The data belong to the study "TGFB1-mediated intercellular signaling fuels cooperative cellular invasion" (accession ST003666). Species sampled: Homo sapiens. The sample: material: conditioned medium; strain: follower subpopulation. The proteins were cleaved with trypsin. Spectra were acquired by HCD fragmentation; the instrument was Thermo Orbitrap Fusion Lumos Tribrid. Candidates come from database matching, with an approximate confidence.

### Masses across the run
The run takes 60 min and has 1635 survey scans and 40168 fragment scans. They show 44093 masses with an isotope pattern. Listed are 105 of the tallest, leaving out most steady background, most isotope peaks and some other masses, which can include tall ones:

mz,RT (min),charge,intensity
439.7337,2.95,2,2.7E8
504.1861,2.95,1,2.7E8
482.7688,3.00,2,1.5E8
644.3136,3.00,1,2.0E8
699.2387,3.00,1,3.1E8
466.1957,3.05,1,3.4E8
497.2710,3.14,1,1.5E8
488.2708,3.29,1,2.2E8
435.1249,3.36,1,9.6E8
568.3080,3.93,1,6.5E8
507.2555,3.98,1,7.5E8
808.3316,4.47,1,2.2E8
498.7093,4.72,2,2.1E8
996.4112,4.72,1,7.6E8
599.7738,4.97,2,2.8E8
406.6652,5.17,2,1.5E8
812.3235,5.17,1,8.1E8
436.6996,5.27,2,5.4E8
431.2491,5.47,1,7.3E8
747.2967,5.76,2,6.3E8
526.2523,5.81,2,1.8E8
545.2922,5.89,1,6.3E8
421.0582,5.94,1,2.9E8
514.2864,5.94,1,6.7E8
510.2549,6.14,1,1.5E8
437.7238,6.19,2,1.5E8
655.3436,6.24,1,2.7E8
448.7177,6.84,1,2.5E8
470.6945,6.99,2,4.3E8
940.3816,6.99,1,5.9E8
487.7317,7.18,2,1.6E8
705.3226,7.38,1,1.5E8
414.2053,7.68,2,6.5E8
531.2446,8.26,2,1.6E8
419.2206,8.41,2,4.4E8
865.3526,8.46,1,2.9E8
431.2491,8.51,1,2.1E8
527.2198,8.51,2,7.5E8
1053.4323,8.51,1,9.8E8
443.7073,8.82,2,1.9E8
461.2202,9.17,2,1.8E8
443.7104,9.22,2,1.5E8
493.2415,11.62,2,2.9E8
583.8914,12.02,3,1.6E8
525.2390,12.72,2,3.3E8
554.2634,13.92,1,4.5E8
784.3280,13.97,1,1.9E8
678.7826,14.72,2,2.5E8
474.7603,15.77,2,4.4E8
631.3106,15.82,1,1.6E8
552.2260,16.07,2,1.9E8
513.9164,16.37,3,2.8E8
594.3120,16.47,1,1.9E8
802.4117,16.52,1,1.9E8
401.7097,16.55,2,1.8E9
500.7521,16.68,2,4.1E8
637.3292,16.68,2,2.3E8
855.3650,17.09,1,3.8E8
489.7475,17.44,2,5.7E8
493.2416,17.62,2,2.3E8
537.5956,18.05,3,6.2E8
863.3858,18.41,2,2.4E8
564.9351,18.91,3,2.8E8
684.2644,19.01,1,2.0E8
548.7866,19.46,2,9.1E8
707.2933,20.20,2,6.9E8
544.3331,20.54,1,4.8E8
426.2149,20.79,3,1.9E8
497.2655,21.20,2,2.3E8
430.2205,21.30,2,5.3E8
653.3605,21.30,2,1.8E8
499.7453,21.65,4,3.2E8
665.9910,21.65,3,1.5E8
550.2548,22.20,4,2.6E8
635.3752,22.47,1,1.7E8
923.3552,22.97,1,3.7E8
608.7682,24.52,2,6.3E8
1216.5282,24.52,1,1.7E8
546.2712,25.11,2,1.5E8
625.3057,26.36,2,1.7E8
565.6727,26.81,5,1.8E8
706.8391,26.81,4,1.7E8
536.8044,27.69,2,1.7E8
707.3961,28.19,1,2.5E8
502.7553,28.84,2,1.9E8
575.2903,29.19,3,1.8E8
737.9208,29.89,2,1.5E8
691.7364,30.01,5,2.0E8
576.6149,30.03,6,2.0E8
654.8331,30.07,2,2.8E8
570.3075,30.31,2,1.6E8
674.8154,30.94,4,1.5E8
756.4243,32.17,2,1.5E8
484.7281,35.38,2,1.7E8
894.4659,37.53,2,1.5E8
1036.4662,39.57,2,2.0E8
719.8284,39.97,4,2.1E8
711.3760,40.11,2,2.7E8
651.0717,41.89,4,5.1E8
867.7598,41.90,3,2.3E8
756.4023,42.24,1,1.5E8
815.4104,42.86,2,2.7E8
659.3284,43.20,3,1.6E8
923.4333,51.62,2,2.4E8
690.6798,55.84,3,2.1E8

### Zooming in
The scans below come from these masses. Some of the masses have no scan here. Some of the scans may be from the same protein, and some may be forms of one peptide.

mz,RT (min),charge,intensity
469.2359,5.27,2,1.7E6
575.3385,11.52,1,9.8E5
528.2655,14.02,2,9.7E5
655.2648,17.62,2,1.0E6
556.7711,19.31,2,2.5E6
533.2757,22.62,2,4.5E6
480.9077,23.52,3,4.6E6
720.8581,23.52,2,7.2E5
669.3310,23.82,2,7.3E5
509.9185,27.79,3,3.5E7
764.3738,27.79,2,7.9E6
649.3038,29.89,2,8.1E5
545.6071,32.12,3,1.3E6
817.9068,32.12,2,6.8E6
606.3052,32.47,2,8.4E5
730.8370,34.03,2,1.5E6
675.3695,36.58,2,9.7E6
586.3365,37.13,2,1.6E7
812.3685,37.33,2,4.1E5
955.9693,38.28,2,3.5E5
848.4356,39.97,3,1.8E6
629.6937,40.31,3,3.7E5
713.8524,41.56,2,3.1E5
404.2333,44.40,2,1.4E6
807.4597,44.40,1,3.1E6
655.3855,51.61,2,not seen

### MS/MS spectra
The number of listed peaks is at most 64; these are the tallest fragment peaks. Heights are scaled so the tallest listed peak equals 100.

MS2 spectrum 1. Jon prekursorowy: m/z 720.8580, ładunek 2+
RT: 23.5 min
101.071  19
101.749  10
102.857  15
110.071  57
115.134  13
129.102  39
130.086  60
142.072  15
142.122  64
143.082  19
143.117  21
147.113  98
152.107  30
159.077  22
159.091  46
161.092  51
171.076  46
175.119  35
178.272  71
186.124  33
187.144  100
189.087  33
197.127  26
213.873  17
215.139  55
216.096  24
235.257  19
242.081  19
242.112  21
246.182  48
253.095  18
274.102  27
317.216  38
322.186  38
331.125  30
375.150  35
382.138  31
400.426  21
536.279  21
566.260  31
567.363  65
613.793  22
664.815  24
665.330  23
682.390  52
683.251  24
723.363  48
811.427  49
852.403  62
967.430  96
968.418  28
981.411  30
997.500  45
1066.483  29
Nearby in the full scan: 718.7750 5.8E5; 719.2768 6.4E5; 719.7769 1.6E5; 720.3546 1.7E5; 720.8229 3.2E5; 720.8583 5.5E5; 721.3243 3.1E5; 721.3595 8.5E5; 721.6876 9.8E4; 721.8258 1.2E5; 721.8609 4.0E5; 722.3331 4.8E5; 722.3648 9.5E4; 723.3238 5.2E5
Best candidate: LTNDWEDHLAVK [near certain]
Identified fragments:
147.113,y1
246.182,y2
317.216,y3
567.363,y5
682.390,y6
811.427,y7
997.500,y8
613.793,y10^2+
215.139,b2
129.102,y1-H2O
130.086,y1-NH3
197.127,b2-H2O
187.144,a2
322.186,int. HLA
331.125,int. TND
382.138,int. EDH
110.071,imm H
159.091,imm W

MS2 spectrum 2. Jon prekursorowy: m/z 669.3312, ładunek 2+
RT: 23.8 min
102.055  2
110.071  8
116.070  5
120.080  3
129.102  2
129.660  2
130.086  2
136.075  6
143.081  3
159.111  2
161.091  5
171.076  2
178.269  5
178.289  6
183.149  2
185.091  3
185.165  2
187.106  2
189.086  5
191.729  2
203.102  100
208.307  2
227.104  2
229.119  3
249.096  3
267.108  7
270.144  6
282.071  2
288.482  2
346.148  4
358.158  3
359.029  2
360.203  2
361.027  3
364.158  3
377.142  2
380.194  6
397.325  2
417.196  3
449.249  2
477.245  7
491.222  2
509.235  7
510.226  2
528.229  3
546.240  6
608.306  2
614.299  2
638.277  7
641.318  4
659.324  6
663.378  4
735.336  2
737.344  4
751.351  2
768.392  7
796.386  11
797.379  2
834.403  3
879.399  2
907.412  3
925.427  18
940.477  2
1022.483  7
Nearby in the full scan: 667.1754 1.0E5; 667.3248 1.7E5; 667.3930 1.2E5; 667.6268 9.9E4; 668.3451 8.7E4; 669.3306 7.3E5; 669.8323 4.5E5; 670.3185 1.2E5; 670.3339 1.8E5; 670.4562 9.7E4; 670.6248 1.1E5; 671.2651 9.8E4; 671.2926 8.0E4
Best candidate: STVEELHEPIPS [near certain]
Identified fragments:
203.102,y2
189.086,b2
417.196,b4
546.240,b5
659.324,b6
796.386,b7
925.427,b8
1022.483,b9
185.091,y2-H2O
171.076,b2-H2O
270.144,b3-H2O
528.229,b5-H2O
641.318,b6-H2O
907.412,b8-H2O
161.091,a2
768.392,a7
227.104,int. EP
229.119,int. VE
249.096,int. HE-H2O
267.108,int. HE
346.148,int. HEP-H2O
358.158,int. VEE
364.158,int. HEP
380.194,int. ELH
477.245,int. LHEP
509.235,int. EELH
102.055,imm E
110.071,imm H

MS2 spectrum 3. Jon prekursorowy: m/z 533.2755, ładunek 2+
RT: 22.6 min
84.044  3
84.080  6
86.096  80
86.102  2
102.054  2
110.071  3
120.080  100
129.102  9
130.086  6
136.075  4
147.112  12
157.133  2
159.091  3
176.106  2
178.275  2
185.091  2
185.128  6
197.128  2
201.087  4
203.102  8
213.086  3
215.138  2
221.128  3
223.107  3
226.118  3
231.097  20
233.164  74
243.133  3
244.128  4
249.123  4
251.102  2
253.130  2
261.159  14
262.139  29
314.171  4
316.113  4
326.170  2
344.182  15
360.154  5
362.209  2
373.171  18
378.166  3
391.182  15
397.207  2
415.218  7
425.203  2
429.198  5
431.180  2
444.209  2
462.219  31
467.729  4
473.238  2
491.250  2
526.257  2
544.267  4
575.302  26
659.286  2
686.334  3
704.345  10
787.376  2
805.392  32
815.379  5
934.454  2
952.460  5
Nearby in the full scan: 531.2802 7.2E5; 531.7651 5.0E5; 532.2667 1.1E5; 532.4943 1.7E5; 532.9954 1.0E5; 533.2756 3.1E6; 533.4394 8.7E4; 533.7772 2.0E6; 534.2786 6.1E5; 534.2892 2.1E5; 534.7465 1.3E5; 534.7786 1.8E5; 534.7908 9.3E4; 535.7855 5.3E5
Best candidate: LFTELAEDK [near certain]
Identified fragments:
147.112,y1
262.139,y2
391.182,y3
462.219,y4
575.302,y5
704.345,y6
805.392,y7
952.460,y8
261.159,b2
362.209,b3
491.250,b4
129.102,y1-H2O
130.086,y1-NH3
244.128,y2-H2O
373.171,y3-H2O
444.209,y4-H2O
686.334,y6-H2O
787.376,y7-H2O
934.454,y8-H2O
467.729,y8-H2O^2+
473.238,b4-H2O
233.164,a2
157.133,int. LA-CO
185.128,int. LA
201.087,int. AE
203.102,int. TE-CO
213.086,int. TE-H2O
215.138,int. EL-CO
221.128,int. FT-CO
231.097,int. TE
243.133,int. EL
249.123,int. FT
314.171,int. ELA
316.113,int. AED
326.170,int. TEL-H2O
344.182,int. TEL
360.154,int. FTE-H2O
378.166,int. FTE
415.218,int. TELA
429.198,int. LAED
84.044,imm E-H2O
84.080,imm K-NH3
86.096,imm L/I
102.054,imm E
120.080,imm F

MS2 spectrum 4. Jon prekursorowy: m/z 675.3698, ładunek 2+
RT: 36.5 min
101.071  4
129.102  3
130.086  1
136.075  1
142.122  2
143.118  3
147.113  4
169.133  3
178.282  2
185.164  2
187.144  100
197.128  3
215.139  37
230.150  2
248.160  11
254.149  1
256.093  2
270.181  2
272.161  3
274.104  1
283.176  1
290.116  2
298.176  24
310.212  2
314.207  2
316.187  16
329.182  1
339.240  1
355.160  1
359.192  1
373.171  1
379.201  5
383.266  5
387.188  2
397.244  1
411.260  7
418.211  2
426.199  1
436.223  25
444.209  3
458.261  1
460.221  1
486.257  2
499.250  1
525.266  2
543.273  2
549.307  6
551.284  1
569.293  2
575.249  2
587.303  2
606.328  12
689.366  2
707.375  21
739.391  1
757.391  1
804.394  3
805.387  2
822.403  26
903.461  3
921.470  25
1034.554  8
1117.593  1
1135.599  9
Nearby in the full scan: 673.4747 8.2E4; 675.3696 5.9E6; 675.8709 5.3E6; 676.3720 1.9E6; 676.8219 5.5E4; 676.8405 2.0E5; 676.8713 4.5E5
Best candidate: TLTIVDTGIGMTK [toss-up] / TLTLVDTGIGMTK [toss-up]
I/L variants: identical fragment masses.
Identified fragments for the leading candidate:
147.113,y1
248.160,y2
379.201,y3
436.223,y4
549.307,y5
606.328,y6
707.375,y7
822.403,y8
921.470,y9
1034.554,y10
1135.599,y11
215.139,b2
316.187,b3
129.102,y1-H2O
130.086,y1-NH3
230.150,y2-H2O
418.211,y4-H2O
689.366,y7-H2O
804.394,y8-H2O
903.461,y9-H2O
1117.593,y11-H2O
197.128,b2-H2O
298.176,b3-H2O
411.260,b4-H2O
187.144,a2
254.149,int. TGI-H2O
256.093,int. DTG-H2O
272.161,int. TGI
274.104,int. DTG
290.116,int. GMT
314.207,int. TIV
329.182,int. TGIG
373.171,int. VDTG
387.188,int. DTGI

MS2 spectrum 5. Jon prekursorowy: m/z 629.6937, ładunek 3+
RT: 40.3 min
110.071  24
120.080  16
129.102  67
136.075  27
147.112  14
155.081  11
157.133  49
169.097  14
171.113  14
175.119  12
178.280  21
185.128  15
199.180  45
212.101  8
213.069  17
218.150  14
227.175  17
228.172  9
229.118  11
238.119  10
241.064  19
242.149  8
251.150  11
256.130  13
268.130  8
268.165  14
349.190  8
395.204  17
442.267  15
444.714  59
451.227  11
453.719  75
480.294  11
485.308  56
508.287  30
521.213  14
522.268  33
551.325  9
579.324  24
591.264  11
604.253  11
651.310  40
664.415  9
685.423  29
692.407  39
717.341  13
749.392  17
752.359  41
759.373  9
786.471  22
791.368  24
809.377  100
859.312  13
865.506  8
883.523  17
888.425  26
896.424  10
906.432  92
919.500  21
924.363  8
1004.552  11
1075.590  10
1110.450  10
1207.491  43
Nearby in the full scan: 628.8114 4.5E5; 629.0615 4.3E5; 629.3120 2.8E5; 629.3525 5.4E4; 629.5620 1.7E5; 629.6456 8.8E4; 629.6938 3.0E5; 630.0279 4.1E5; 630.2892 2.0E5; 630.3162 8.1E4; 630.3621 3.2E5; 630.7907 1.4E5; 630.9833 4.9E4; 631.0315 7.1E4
Best candidate: ALGSLHLPTNPTSLPAVAK [near certain]
Identified fragments:
147.112,y1
218.150,y2
485.308,y5
685.423,y7
786.471,y8
883.523,y9
185.128,b2
242.149,b3
442.267,b5
579.324,b6
692.407,b7
1004.552,b10
129.102,y1-H2O
865.506,y9-H2O
157.133,a2
551.325,a6
664.415,a7
268.165,int. PAV
395.204,int. GSLH
110.071,imm H

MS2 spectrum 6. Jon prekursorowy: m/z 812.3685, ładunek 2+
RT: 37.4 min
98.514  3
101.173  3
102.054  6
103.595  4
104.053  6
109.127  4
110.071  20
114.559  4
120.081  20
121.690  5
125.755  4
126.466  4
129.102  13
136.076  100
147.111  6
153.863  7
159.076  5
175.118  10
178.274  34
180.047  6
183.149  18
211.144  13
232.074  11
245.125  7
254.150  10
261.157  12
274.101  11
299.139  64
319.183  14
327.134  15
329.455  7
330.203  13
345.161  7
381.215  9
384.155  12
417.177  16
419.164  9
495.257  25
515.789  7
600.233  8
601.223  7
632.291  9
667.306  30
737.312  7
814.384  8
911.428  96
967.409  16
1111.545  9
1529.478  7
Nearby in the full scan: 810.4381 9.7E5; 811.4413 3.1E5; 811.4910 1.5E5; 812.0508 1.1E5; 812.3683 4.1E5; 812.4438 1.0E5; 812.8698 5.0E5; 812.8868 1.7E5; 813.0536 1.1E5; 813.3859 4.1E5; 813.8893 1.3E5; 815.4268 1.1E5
Best candidate: YYGESLPFGDNSFK [near certain]
Identified fragments:
147.111,y1
381.215,y3
495.257,y4
667.306,y6
814.384,y7
911.428,y8
1111.545,y10
327.134,b2
384.155,b3
600.233,b5
129.102,y1-H2O
299.139,a2
183.149,int. LP-CO
211.144,int. LP
417.177,int. PFGD
102.054,imm E
120.081,imm F
136.076,imm Y

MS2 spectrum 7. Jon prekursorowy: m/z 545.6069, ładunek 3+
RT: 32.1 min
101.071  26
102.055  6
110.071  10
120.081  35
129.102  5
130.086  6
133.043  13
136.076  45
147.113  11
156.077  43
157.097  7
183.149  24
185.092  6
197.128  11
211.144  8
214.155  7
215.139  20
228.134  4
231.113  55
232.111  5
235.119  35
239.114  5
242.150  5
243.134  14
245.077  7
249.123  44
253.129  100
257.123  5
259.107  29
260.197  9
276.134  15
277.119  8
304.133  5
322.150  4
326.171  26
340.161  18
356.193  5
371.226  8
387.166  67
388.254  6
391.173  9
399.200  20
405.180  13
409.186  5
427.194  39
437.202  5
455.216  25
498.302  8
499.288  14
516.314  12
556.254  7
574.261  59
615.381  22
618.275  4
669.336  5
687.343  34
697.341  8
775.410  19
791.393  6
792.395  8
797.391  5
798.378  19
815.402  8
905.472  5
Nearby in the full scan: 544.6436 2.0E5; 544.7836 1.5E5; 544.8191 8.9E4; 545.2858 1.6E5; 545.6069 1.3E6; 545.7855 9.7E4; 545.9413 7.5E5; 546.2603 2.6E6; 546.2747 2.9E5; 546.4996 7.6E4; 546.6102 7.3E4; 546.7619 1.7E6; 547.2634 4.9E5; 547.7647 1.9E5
Best candidate: IEPIDEYC[Carbamidomethyl]VQQLK [near certain]
Identified fragments:
147.113,y1
260.197,y2
388.254,y3
516.314,y4
615.381,y5
775.410,y6
243.134,b2
697.341,b6
129.102,y1-H2O
130.086,y1-NH3
371.226,y3-NH3
498.302,y4-H2O
499.288,y4-NH3
215.139,a2
101.071,imm Q
102.055,imm E
133.043,imm C(cam)
136.076,imm Y

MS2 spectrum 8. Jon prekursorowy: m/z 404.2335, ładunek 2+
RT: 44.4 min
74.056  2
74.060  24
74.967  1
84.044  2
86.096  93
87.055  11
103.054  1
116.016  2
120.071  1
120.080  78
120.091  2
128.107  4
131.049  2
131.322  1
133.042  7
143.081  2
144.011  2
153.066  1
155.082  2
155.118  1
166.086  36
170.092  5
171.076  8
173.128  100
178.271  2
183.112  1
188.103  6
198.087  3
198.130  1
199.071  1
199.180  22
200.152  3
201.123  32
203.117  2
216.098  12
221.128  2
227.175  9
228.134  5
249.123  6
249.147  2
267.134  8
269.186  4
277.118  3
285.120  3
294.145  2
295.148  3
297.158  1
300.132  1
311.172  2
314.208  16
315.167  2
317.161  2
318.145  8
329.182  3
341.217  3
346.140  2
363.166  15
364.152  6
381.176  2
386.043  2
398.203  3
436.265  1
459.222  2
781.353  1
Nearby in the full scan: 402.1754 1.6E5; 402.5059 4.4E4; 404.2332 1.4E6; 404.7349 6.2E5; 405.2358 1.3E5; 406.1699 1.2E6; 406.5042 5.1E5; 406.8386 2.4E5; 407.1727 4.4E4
Best candidate: SLIINTF [very likely]
Identified fragments:
166.086,y1
267.134,y2
381.176,y3
201.123,b2
314.208,b3
249.123,y2-H2O
363.166,y3-H2O
364.152,y3-NH3
183.112,b2-H2O
173.128,a2
188.103,int. NT-CO
198.087,int. NT-H2O
199.180,int. LI-CO
216.098,int. NT
227.175,int. LI
228.134,int. IN
311.172,int. INT-H2O
329.182,int. INT
341.217,int. IIN
74.060,imm T
86.096,imm L/I
87.055,imm N
120.080,imm F

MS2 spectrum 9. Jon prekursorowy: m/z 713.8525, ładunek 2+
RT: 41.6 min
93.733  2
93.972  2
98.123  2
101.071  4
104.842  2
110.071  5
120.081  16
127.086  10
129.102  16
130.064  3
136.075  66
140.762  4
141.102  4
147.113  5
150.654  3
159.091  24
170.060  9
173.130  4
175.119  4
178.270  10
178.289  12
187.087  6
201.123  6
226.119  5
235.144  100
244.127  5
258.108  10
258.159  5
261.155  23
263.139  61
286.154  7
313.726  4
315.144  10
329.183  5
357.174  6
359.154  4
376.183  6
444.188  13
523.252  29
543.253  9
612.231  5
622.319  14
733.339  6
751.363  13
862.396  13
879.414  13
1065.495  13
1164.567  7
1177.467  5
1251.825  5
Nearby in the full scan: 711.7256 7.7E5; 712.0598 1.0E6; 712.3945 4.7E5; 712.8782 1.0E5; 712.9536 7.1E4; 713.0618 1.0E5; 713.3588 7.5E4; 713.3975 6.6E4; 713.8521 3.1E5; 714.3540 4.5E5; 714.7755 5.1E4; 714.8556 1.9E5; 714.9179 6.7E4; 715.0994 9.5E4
Best candidate: YVVWQEVFDNK [near certain]
Identified fragments:
147.113,y1
261.155,y2
376.183,y3
523.252,y4
622.319,y5
751.363,y6
879.414,y7
1065.495,y8
1164.567,y9
263.139,b2
129.102,y1-H2O
244.127,y2-NH3
359.154,y3-NH3
862.396,y7-NH3
235.144,a2
258.108,int. QE
258.159,int. VW-CO
286.154,int. VW
315.144,int. WQ
357.174,int. QEV
444.188,int. WQE
543.253,int. VWQE
101.071,imm Q
120.081,imm F
136.075,imm Y
159.091,imm W

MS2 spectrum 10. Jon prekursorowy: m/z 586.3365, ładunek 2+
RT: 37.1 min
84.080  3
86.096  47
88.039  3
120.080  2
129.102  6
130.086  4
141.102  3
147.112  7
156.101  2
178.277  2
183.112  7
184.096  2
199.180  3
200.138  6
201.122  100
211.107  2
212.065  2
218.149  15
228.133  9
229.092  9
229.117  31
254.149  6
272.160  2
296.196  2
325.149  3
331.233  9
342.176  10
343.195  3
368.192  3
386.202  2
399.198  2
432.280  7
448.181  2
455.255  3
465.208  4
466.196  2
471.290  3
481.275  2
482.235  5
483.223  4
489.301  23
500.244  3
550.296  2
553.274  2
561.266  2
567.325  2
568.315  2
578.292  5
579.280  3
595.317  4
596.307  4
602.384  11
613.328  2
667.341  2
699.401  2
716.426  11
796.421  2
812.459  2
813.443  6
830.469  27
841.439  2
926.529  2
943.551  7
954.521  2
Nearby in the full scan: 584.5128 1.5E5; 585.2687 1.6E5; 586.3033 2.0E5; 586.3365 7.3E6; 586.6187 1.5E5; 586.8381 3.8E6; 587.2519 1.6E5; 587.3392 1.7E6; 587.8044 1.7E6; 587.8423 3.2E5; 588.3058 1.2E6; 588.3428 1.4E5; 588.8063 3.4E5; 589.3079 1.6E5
Best candidate: DLINNLGTIAK [near certain]
Identified fragments:
147.112,y1
218.149,y2
331.233,y3
432.280,y4
489.301,y5
602.384,y6
716.426,y7
830.469,y8
943.551,y9
229.117,b2
841.439,b8
954.521,b9
129.102,y1-H2O
130.086,y1-NH3
200.138,y2-H2O
471.290,y5-H2O
699.401,y7-NH3
812.459,y8-H2O
813.443,y8-NH3
926.529,y9-NH3
211.107,b2-H2O
88.039,a1
201.122,a2
228.133,int. IN
229.092,int. NN
254.149,int. LGT-H2O
272.160,int. LGT
342.176,int. INN
343.195,int. GTIA
386.202,int. NLGT
399.198,int. NNLG
84.080,imm K-NH3
86.096,imm L/I

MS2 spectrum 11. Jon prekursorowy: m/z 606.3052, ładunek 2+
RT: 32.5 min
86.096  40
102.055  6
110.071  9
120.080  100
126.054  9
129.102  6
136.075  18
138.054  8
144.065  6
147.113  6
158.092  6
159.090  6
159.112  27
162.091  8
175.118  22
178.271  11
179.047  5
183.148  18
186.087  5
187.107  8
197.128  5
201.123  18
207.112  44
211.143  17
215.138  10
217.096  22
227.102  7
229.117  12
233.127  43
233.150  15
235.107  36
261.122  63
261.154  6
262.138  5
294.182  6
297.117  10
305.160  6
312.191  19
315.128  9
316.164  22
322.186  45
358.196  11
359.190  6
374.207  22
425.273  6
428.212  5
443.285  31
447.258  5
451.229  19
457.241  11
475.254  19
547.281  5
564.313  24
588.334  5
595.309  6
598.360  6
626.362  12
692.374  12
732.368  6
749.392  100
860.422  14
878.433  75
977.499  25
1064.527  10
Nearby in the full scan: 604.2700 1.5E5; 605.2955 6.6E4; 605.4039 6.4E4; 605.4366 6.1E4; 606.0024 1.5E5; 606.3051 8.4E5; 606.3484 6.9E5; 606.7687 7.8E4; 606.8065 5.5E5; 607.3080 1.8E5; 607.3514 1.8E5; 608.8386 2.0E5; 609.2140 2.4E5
Best candidate: FSVEGQLEFR [near certain]
Identified fragments:
175.118,y1
322.186,y2
451.229,y3
564.313,y4
692.374,y5
749.392,y6
878.433,y7
977.499,y8
1064.527,y9
235.107,b2
158.092,y1-NH3
305.160,y2-NH3
547.281,y4-NH3
732.368,y6-NH3
860.422,y7-H2O
217.096,b2-H2O
316.164,b3-H2O
207.112,a2
159.112,int. SV-CO
186.087,int. GQ
187.107,int. SV
201.123,int. VE-CO
229.117,int. VE
297.117,int. EGQ-H2O
315.128,int. EGQ
428.212,int. EGQL
86.096,imm L/I
102.055,imm E
120.080,imm F

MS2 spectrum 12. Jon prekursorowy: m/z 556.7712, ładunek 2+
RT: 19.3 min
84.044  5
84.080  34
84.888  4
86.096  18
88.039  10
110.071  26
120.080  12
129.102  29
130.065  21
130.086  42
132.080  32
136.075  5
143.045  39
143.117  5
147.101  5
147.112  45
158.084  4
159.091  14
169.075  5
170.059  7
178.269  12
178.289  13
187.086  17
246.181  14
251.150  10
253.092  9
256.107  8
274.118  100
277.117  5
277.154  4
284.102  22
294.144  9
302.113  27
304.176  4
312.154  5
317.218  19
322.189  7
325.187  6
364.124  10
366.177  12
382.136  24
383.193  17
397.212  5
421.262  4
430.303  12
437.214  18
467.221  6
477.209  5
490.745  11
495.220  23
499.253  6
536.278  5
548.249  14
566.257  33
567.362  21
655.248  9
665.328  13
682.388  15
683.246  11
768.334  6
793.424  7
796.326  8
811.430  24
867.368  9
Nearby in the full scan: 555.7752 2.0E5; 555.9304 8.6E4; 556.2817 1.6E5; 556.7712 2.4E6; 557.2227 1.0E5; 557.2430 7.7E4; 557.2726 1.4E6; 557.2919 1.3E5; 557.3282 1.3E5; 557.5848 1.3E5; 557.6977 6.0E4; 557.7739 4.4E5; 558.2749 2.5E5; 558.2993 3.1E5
Relative to scan 1, this peptide measures about 328.17 Da lighter. Recurring here: scan 1's y1, y2, y3, y5, y6 and y7.
Best candidate: DWEDHLAVK [near certain]
Identified fragments:
147.112,y1
246.181,y2
317.218,y3
430.303,y4
567.362,y5
682.388,y6
811.430,y7
499.253,y8^2+
302.113,b2
683.246,b5
796.326,b6
867.368,b7
129.102,y1-H2O
130.086,y1-NH3
793.424,y7-H2O
397.212,y7-H2O^2+
490.745,y8-NH3^2+
284.102,b2-H2O
88.039,a1
274.118,a2
655.248,a5
768.334,a6
251.150,int. HL
253.092,int. DH
322.189,int. HLA
364.124,int. EDH-H2O
366.177,int. DHL
382.136,int. EDH
437.214,int. DHLA
495.220,int. EDHL
84.044,imm E-H2O
84.080,imm K-NH3
86.096,imm L/I
110.071,imm H
159.091,imm W

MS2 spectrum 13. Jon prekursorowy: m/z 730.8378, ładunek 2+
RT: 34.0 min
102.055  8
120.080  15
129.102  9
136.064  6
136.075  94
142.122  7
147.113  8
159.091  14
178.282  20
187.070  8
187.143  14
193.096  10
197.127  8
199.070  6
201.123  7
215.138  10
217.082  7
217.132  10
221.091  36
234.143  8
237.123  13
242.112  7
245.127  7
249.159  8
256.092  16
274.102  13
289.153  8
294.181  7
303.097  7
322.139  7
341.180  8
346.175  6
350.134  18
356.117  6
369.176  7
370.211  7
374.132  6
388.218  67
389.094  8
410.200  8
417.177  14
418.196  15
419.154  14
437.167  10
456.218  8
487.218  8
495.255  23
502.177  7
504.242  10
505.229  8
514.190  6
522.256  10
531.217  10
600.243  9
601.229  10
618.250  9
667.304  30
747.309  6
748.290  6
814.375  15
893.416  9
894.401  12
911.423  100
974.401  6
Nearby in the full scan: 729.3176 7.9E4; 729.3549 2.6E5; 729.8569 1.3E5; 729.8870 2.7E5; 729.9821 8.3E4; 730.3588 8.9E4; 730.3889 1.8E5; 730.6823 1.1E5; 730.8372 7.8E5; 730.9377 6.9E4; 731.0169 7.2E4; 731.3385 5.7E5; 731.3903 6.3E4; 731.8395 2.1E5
Relative to scan 6, this peptide measures about 163.06 Da lighter. Shared peaks include scan 6's y1, y4, y6, y7 and y8. Moved by the same mass: scan 6's b3 to 221.091 (b2 here), b5 to 437.167 (b4 here).
Best candidate: YGESLPFGDNSFK [near certain]
Identified fragments:
147.113,y1
294.181,y2
495.255,y4
667.304,y6
814.375,y7
911.423,y8
456.218,y8^2+
221.091,b2
350.134,b3
437.167,b4
129.102,y1-H2O
893.416,y8-H2O
894.401,y8-NH3
504.242,y9-NH3^2+
419.154,b4-H2O
193.096,a2
322.139,a3
187.070,int. GE
199.070,int. ES-H2O
201.123,int. SL
217.082,int. ES
217.132,int. PF-CO
245.127,int. PF
256.092,int. GES-H2O
274.102,int. GES
374.132,int. GDNS
417.177,int. PFGD
531.217,int. PFGDN
618.250,int. PFGDNS
102.055,imm E
120.080,imm F
136.075,imm Y

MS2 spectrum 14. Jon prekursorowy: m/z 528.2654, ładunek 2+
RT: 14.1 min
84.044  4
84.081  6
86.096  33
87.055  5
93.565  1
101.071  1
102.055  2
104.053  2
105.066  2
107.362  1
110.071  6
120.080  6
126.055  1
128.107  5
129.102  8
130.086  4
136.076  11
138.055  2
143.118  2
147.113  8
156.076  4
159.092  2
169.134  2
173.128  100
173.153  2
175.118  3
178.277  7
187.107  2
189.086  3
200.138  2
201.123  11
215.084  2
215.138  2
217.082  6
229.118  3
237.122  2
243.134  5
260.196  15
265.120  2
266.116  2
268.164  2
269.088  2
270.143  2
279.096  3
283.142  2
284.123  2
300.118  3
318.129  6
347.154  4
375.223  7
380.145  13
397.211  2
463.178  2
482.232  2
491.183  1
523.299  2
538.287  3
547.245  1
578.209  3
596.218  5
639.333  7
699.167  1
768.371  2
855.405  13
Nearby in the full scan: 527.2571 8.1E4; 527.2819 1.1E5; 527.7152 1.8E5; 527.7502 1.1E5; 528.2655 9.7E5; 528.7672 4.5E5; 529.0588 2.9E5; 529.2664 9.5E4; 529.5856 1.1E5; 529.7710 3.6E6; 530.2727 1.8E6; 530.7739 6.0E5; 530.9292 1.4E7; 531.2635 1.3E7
Best candidate: SISETYDLK [near certain]
Identified fragments:
147.113,y1
260.196,y2
375.223,y3
538.287,y4
639.333,y5
768.371,y6
855.405,y7
201.123,b2
129.102,y1-H2O
130.086,y1-NH3
270.143,b3-H2O
173.128,a2
189.086,int. SE-CO
217.082,int. SE
229.118,int. DL
237.122,int. TY-CO
265.120,int. TY
279.096,int. YD
300.118,int. SET-H2O
318.129,int. SET
380.145,int. TYD
84.044,imm E-H2O
84.081,imm K-NH3
86.096,imm L/I
102.055,imm E
136.076,imm Y

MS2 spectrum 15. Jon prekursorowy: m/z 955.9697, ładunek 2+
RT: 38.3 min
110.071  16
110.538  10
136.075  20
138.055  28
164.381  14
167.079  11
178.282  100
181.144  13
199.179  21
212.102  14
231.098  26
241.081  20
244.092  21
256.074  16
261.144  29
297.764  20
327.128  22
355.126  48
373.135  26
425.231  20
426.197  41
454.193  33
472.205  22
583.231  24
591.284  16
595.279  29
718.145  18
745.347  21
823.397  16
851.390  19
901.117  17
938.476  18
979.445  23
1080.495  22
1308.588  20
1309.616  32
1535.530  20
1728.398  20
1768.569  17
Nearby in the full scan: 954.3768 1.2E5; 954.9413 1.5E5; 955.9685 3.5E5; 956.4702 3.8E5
Best candidate: EENVEIHQTLDQTLLE [very likely]
Identified fragments:
261.144,y2
373.135,b3
472.205,b4
851.390,b7
979.445,b8
1080.495,b9
241.081,b2-H2O
355.126,b3-H2O
454.193,b4-H2O
583.231,b5-H2O
231.098,a2
823.397,a7
110.071,imm H

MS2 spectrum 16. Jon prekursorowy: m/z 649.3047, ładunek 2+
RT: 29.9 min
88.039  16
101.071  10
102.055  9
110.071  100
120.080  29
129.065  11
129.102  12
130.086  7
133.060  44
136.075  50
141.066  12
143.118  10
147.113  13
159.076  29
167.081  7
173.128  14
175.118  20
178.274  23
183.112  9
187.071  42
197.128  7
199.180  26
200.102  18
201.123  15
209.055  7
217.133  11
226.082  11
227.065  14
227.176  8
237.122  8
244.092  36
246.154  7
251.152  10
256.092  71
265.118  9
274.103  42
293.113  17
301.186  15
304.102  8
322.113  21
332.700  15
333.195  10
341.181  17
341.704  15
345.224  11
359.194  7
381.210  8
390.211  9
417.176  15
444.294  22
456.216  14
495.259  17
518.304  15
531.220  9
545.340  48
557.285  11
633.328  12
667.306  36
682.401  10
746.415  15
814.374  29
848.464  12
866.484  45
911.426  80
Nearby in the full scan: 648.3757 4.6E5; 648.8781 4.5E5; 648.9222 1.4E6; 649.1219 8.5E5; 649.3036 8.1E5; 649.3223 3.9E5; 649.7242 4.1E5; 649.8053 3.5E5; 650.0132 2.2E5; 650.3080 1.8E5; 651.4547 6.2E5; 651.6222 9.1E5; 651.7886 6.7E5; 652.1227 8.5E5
Relative to scan 13, this peptide measures about 163.07 Da lighter. The peaks in common include scan 13's y1, y4, y6, y7, y8 and y8^2+. Moved by the same mass: that scan's b3 to 187.071 (b2 here), b4 to 274.103 (b3 here).
Best candidate: GESLPFGDNSFK [near certain]
Identified fragments:
147.113,y1
381.210,y3
495.259,y4
667.306,y6
814.374,y7
911.426,y8
456.216,y8^2+
187.071,b2
274.103,b3
129.102,y1-H2O
130.086,y1-NH3
256.092,b3-H2O
159.076,a2
417.176,int. PFGD
531.220,int. PFGDN
88.039,imm D
102.055,imm E
120.080,imm F

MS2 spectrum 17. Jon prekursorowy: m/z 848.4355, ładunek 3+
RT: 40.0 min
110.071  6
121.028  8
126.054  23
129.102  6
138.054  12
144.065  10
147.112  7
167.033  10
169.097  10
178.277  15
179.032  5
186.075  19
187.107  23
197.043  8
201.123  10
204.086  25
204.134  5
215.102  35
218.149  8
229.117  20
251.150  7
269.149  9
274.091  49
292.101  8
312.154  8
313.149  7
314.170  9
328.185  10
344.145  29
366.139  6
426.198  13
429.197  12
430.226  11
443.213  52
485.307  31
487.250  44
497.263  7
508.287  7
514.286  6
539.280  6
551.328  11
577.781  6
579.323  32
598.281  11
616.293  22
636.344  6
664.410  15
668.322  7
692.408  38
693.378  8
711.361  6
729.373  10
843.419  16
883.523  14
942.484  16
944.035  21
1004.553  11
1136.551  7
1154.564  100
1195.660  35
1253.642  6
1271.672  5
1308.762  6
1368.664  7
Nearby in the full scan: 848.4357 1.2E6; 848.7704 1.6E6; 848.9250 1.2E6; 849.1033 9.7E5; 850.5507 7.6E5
Best candidate: unknown

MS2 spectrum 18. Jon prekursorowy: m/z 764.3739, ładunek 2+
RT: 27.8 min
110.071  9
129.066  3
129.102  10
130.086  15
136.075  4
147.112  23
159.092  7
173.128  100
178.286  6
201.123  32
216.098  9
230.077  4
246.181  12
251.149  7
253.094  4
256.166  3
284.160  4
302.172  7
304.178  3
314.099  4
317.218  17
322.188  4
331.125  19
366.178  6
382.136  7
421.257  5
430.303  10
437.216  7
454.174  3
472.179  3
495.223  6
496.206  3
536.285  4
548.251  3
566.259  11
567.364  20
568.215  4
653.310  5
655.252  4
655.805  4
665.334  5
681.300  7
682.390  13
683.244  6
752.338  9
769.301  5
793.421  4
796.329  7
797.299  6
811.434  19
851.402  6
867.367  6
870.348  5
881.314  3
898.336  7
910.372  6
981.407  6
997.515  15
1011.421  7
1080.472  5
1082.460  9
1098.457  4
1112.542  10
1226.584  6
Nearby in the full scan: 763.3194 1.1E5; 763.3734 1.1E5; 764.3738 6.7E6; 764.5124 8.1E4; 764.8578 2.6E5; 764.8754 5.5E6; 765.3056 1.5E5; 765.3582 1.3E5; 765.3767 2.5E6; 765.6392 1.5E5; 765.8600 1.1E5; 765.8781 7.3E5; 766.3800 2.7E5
Against scan 1, this peptide measures about 87.03 Da heavier. The peaks in common include scan 1's y1, y2, y3, y5, y6, y7 and y8. Shifted by that mass: that scan's b2 to 302.172 (b3 here).
Best candidate: SLTNDWEDHLAVK [near certain]
Identified fragments:
147.112,y1
246.181,y2
317.218,y3
430.303,y4
567.364,y5
682.390,y6
811.434,y7
997.515,y8
1112.542,y9
1226.584,y10
201.123,b2
302.172,b3
1098.457,b9
129.102,y1-H2O
130.086,y1-NH3
793.421,y7-H2O
655.805,y11-NH3^2+
284.160,b3-H2O
173.128,a2
216.098,int. TN
230.077,int. ND
251.149,int. HL
253.094,int. DH
322.188,int. HLA
331.125,int. TND
366.178,int. DHL
382.136,int. EDH
421.257,int. HLAV
437.216,int. DHLA
495.223,int. EDHL
568.215,int. WEDH
110.071,imm H
159.092,imm W

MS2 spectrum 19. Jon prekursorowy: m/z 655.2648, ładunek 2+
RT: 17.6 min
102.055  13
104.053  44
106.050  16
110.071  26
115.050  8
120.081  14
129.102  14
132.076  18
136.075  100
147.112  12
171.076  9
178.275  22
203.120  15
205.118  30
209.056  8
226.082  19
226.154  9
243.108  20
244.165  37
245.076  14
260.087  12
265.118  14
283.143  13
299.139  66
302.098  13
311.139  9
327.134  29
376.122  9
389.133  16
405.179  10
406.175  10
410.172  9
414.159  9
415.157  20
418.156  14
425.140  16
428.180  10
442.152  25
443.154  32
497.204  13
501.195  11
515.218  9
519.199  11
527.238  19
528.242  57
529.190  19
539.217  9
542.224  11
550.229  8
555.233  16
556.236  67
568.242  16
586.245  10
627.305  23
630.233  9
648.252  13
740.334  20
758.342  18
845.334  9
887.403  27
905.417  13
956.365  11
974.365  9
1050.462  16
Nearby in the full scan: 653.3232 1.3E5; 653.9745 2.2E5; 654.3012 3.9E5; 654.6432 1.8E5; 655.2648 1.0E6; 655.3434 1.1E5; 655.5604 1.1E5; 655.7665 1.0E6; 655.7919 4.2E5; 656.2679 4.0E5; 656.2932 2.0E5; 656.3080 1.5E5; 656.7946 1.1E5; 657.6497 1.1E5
Best candidate: YYTSASGDEMVS [near certain]
Identified fragments:
106.050,y1
205.118,y2
327.134,b2
428.180,b3
515.218,b4
586.245,b5
845.334,b8
974.365,b9
410.172,b3-H2O
497.204,b4-H2O
568.242,b5-H2O
956.365,b9-H2O
299.139,a2
260.087,int. SGD
302.098,int. GDE
102.055,imm E
104.053,imm M
136.075,imm Y

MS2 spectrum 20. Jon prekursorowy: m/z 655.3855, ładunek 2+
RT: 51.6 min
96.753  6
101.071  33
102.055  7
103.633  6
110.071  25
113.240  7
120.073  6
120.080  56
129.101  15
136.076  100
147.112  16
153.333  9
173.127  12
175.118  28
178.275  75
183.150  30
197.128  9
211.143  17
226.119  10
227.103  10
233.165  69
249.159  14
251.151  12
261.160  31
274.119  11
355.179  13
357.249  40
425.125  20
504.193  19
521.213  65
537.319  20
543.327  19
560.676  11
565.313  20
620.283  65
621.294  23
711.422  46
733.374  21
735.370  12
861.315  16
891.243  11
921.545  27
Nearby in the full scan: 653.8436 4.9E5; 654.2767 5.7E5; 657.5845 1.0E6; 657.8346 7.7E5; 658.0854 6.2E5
Best candidate: FLQPLPAWPIK [near certain]
Identified fragments:
147.112,y1
357.249,y3
543.327,y4
711.422,y6
921.545,y8
261.160,b2
129.101,y1-H2O
233.165,a2
355.179,int. PAW
565.313,int. PLPAW
101.071,imm Q
120.080,imm F

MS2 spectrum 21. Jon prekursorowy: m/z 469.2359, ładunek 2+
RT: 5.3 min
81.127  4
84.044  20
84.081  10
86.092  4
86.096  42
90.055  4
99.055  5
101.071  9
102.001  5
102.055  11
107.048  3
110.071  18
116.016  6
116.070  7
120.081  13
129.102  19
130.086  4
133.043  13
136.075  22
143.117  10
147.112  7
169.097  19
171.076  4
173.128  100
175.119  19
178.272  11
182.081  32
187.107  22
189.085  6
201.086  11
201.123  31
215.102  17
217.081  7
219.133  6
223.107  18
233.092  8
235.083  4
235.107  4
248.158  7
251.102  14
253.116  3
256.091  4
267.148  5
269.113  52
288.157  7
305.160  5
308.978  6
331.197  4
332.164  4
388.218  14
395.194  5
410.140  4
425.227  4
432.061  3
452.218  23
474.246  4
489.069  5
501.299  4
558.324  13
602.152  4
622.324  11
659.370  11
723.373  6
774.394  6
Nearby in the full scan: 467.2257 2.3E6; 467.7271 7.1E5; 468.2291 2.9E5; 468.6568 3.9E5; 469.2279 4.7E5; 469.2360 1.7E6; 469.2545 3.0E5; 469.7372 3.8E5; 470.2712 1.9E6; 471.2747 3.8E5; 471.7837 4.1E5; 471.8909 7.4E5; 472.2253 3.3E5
Best candidate: VDTGIGM[Oxidation]TK [very likely]
Identified fragments:
147.112,y1
248.158,y2
395.194,y3
452.218,y4
622.324,y6
723.373,y7
215.102,b2
129.102,y1-H2O
130.086,y1-NH3
331.197,y3-CH4SO
388.218,y4-CH4SO
501.299,y5-CH4SO
558.324,y6-CH4SO
659.370,y7-CH4SO
774.394,y8-CH4SO
187.107,a2
288.157,a3
84.081,imm K-NH3
86.096,imm L/I

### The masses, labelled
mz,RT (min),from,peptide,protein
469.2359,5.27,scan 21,VDTGIGM[Oxidation]TK,HSP90AA1 (or a close relative)
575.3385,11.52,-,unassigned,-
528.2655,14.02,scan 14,SISETYDLK,"SERPINA1 of Bos taurus, a contaminant"
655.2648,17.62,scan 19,YYTSASGDEMVS,HSP90AA1
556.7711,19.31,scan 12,DWEDHLAVK,HSP90AA1 (or a close relative)
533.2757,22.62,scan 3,LFTELAEDK,HSP90AA1
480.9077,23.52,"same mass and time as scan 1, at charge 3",LTNDWEDHLAVK,HSP90AA1 (or a close relative)
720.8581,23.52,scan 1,LTNDWEDHLAVK,HSP90AA1 (or a close relative)
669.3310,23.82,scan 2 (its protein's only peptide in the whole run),STVEELHEPIPS,TWSG1 (rests on one peptide)
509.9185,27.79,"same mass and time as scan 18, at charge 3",SLTNDWEDHLAVK,HSP90AA1 (or a close relative)
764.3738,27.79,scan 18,SLTNDWEDHLAVK,HSP90AA1 (or a close relative)
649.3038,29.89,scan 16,GESLPFGDNSFK,PRCP
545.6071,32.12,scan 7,IEPIDEYC[Carbamidomethyl]VQQLK,HSP90AA1 (or a close relative)
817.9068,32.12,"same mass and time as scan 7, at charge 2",IEPIDEYC[Carbamidomethyl]VQQLK,HSP90AA1 (or a close relative)
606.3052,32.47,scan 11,FSVEGQLEFR,HSP90AA1 (or a close relative)
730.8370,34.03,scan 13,YGESLPFGDNSFK,PRCP
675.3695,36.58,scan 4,TLTIVDTGIGMTK (I or L uncertain),HSP90AA1 (or a close relative)
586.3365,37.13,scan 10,DLINNLGTIAK,HSP90AA1 (or a close relative)
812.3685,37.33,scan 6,YYGESLPFGDNSFK,PRCP
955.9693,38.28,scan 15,EENVEIHQTLDQTLLE,a variant or close relative of TPM4
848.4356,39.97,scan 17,unassigned,-
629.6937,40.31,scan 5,ALGSLHLPTNPTSLPAVAK,PRCP
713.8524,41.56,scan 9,YVVWQEVFDNK,HEXA
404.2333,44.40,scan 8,SLIINTF,HSP90AA1 (or a close relative)
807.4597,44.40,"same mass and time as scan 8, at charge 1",SLIINTF,HSP90AA1 (or a close relative)
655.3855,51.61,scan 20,FLQPLPAWPIK,PRCP

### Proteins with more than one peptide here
- Scans 1, 3, 4, 7, 8, 10, 11, 12, 18, 19 and 21: 11 peptides of Heat shock protein HSP 90-alpha (HSP90AA1, P07900). These scans cover residues 31-37, 88-100, 102-112, 315-327, 329-338, 423-431, 465-476 and 522-534 of its 732 residues. 9 of the peptides could also come from a close relative.
- Scans 5, 6, 13, 16 and 20: 5 peptides of Lysosomal Pro-X carboxypeptidase (PRCP, P42785). These scans cover residues 28-46, 124-137 and 297-307 of its 496 residues.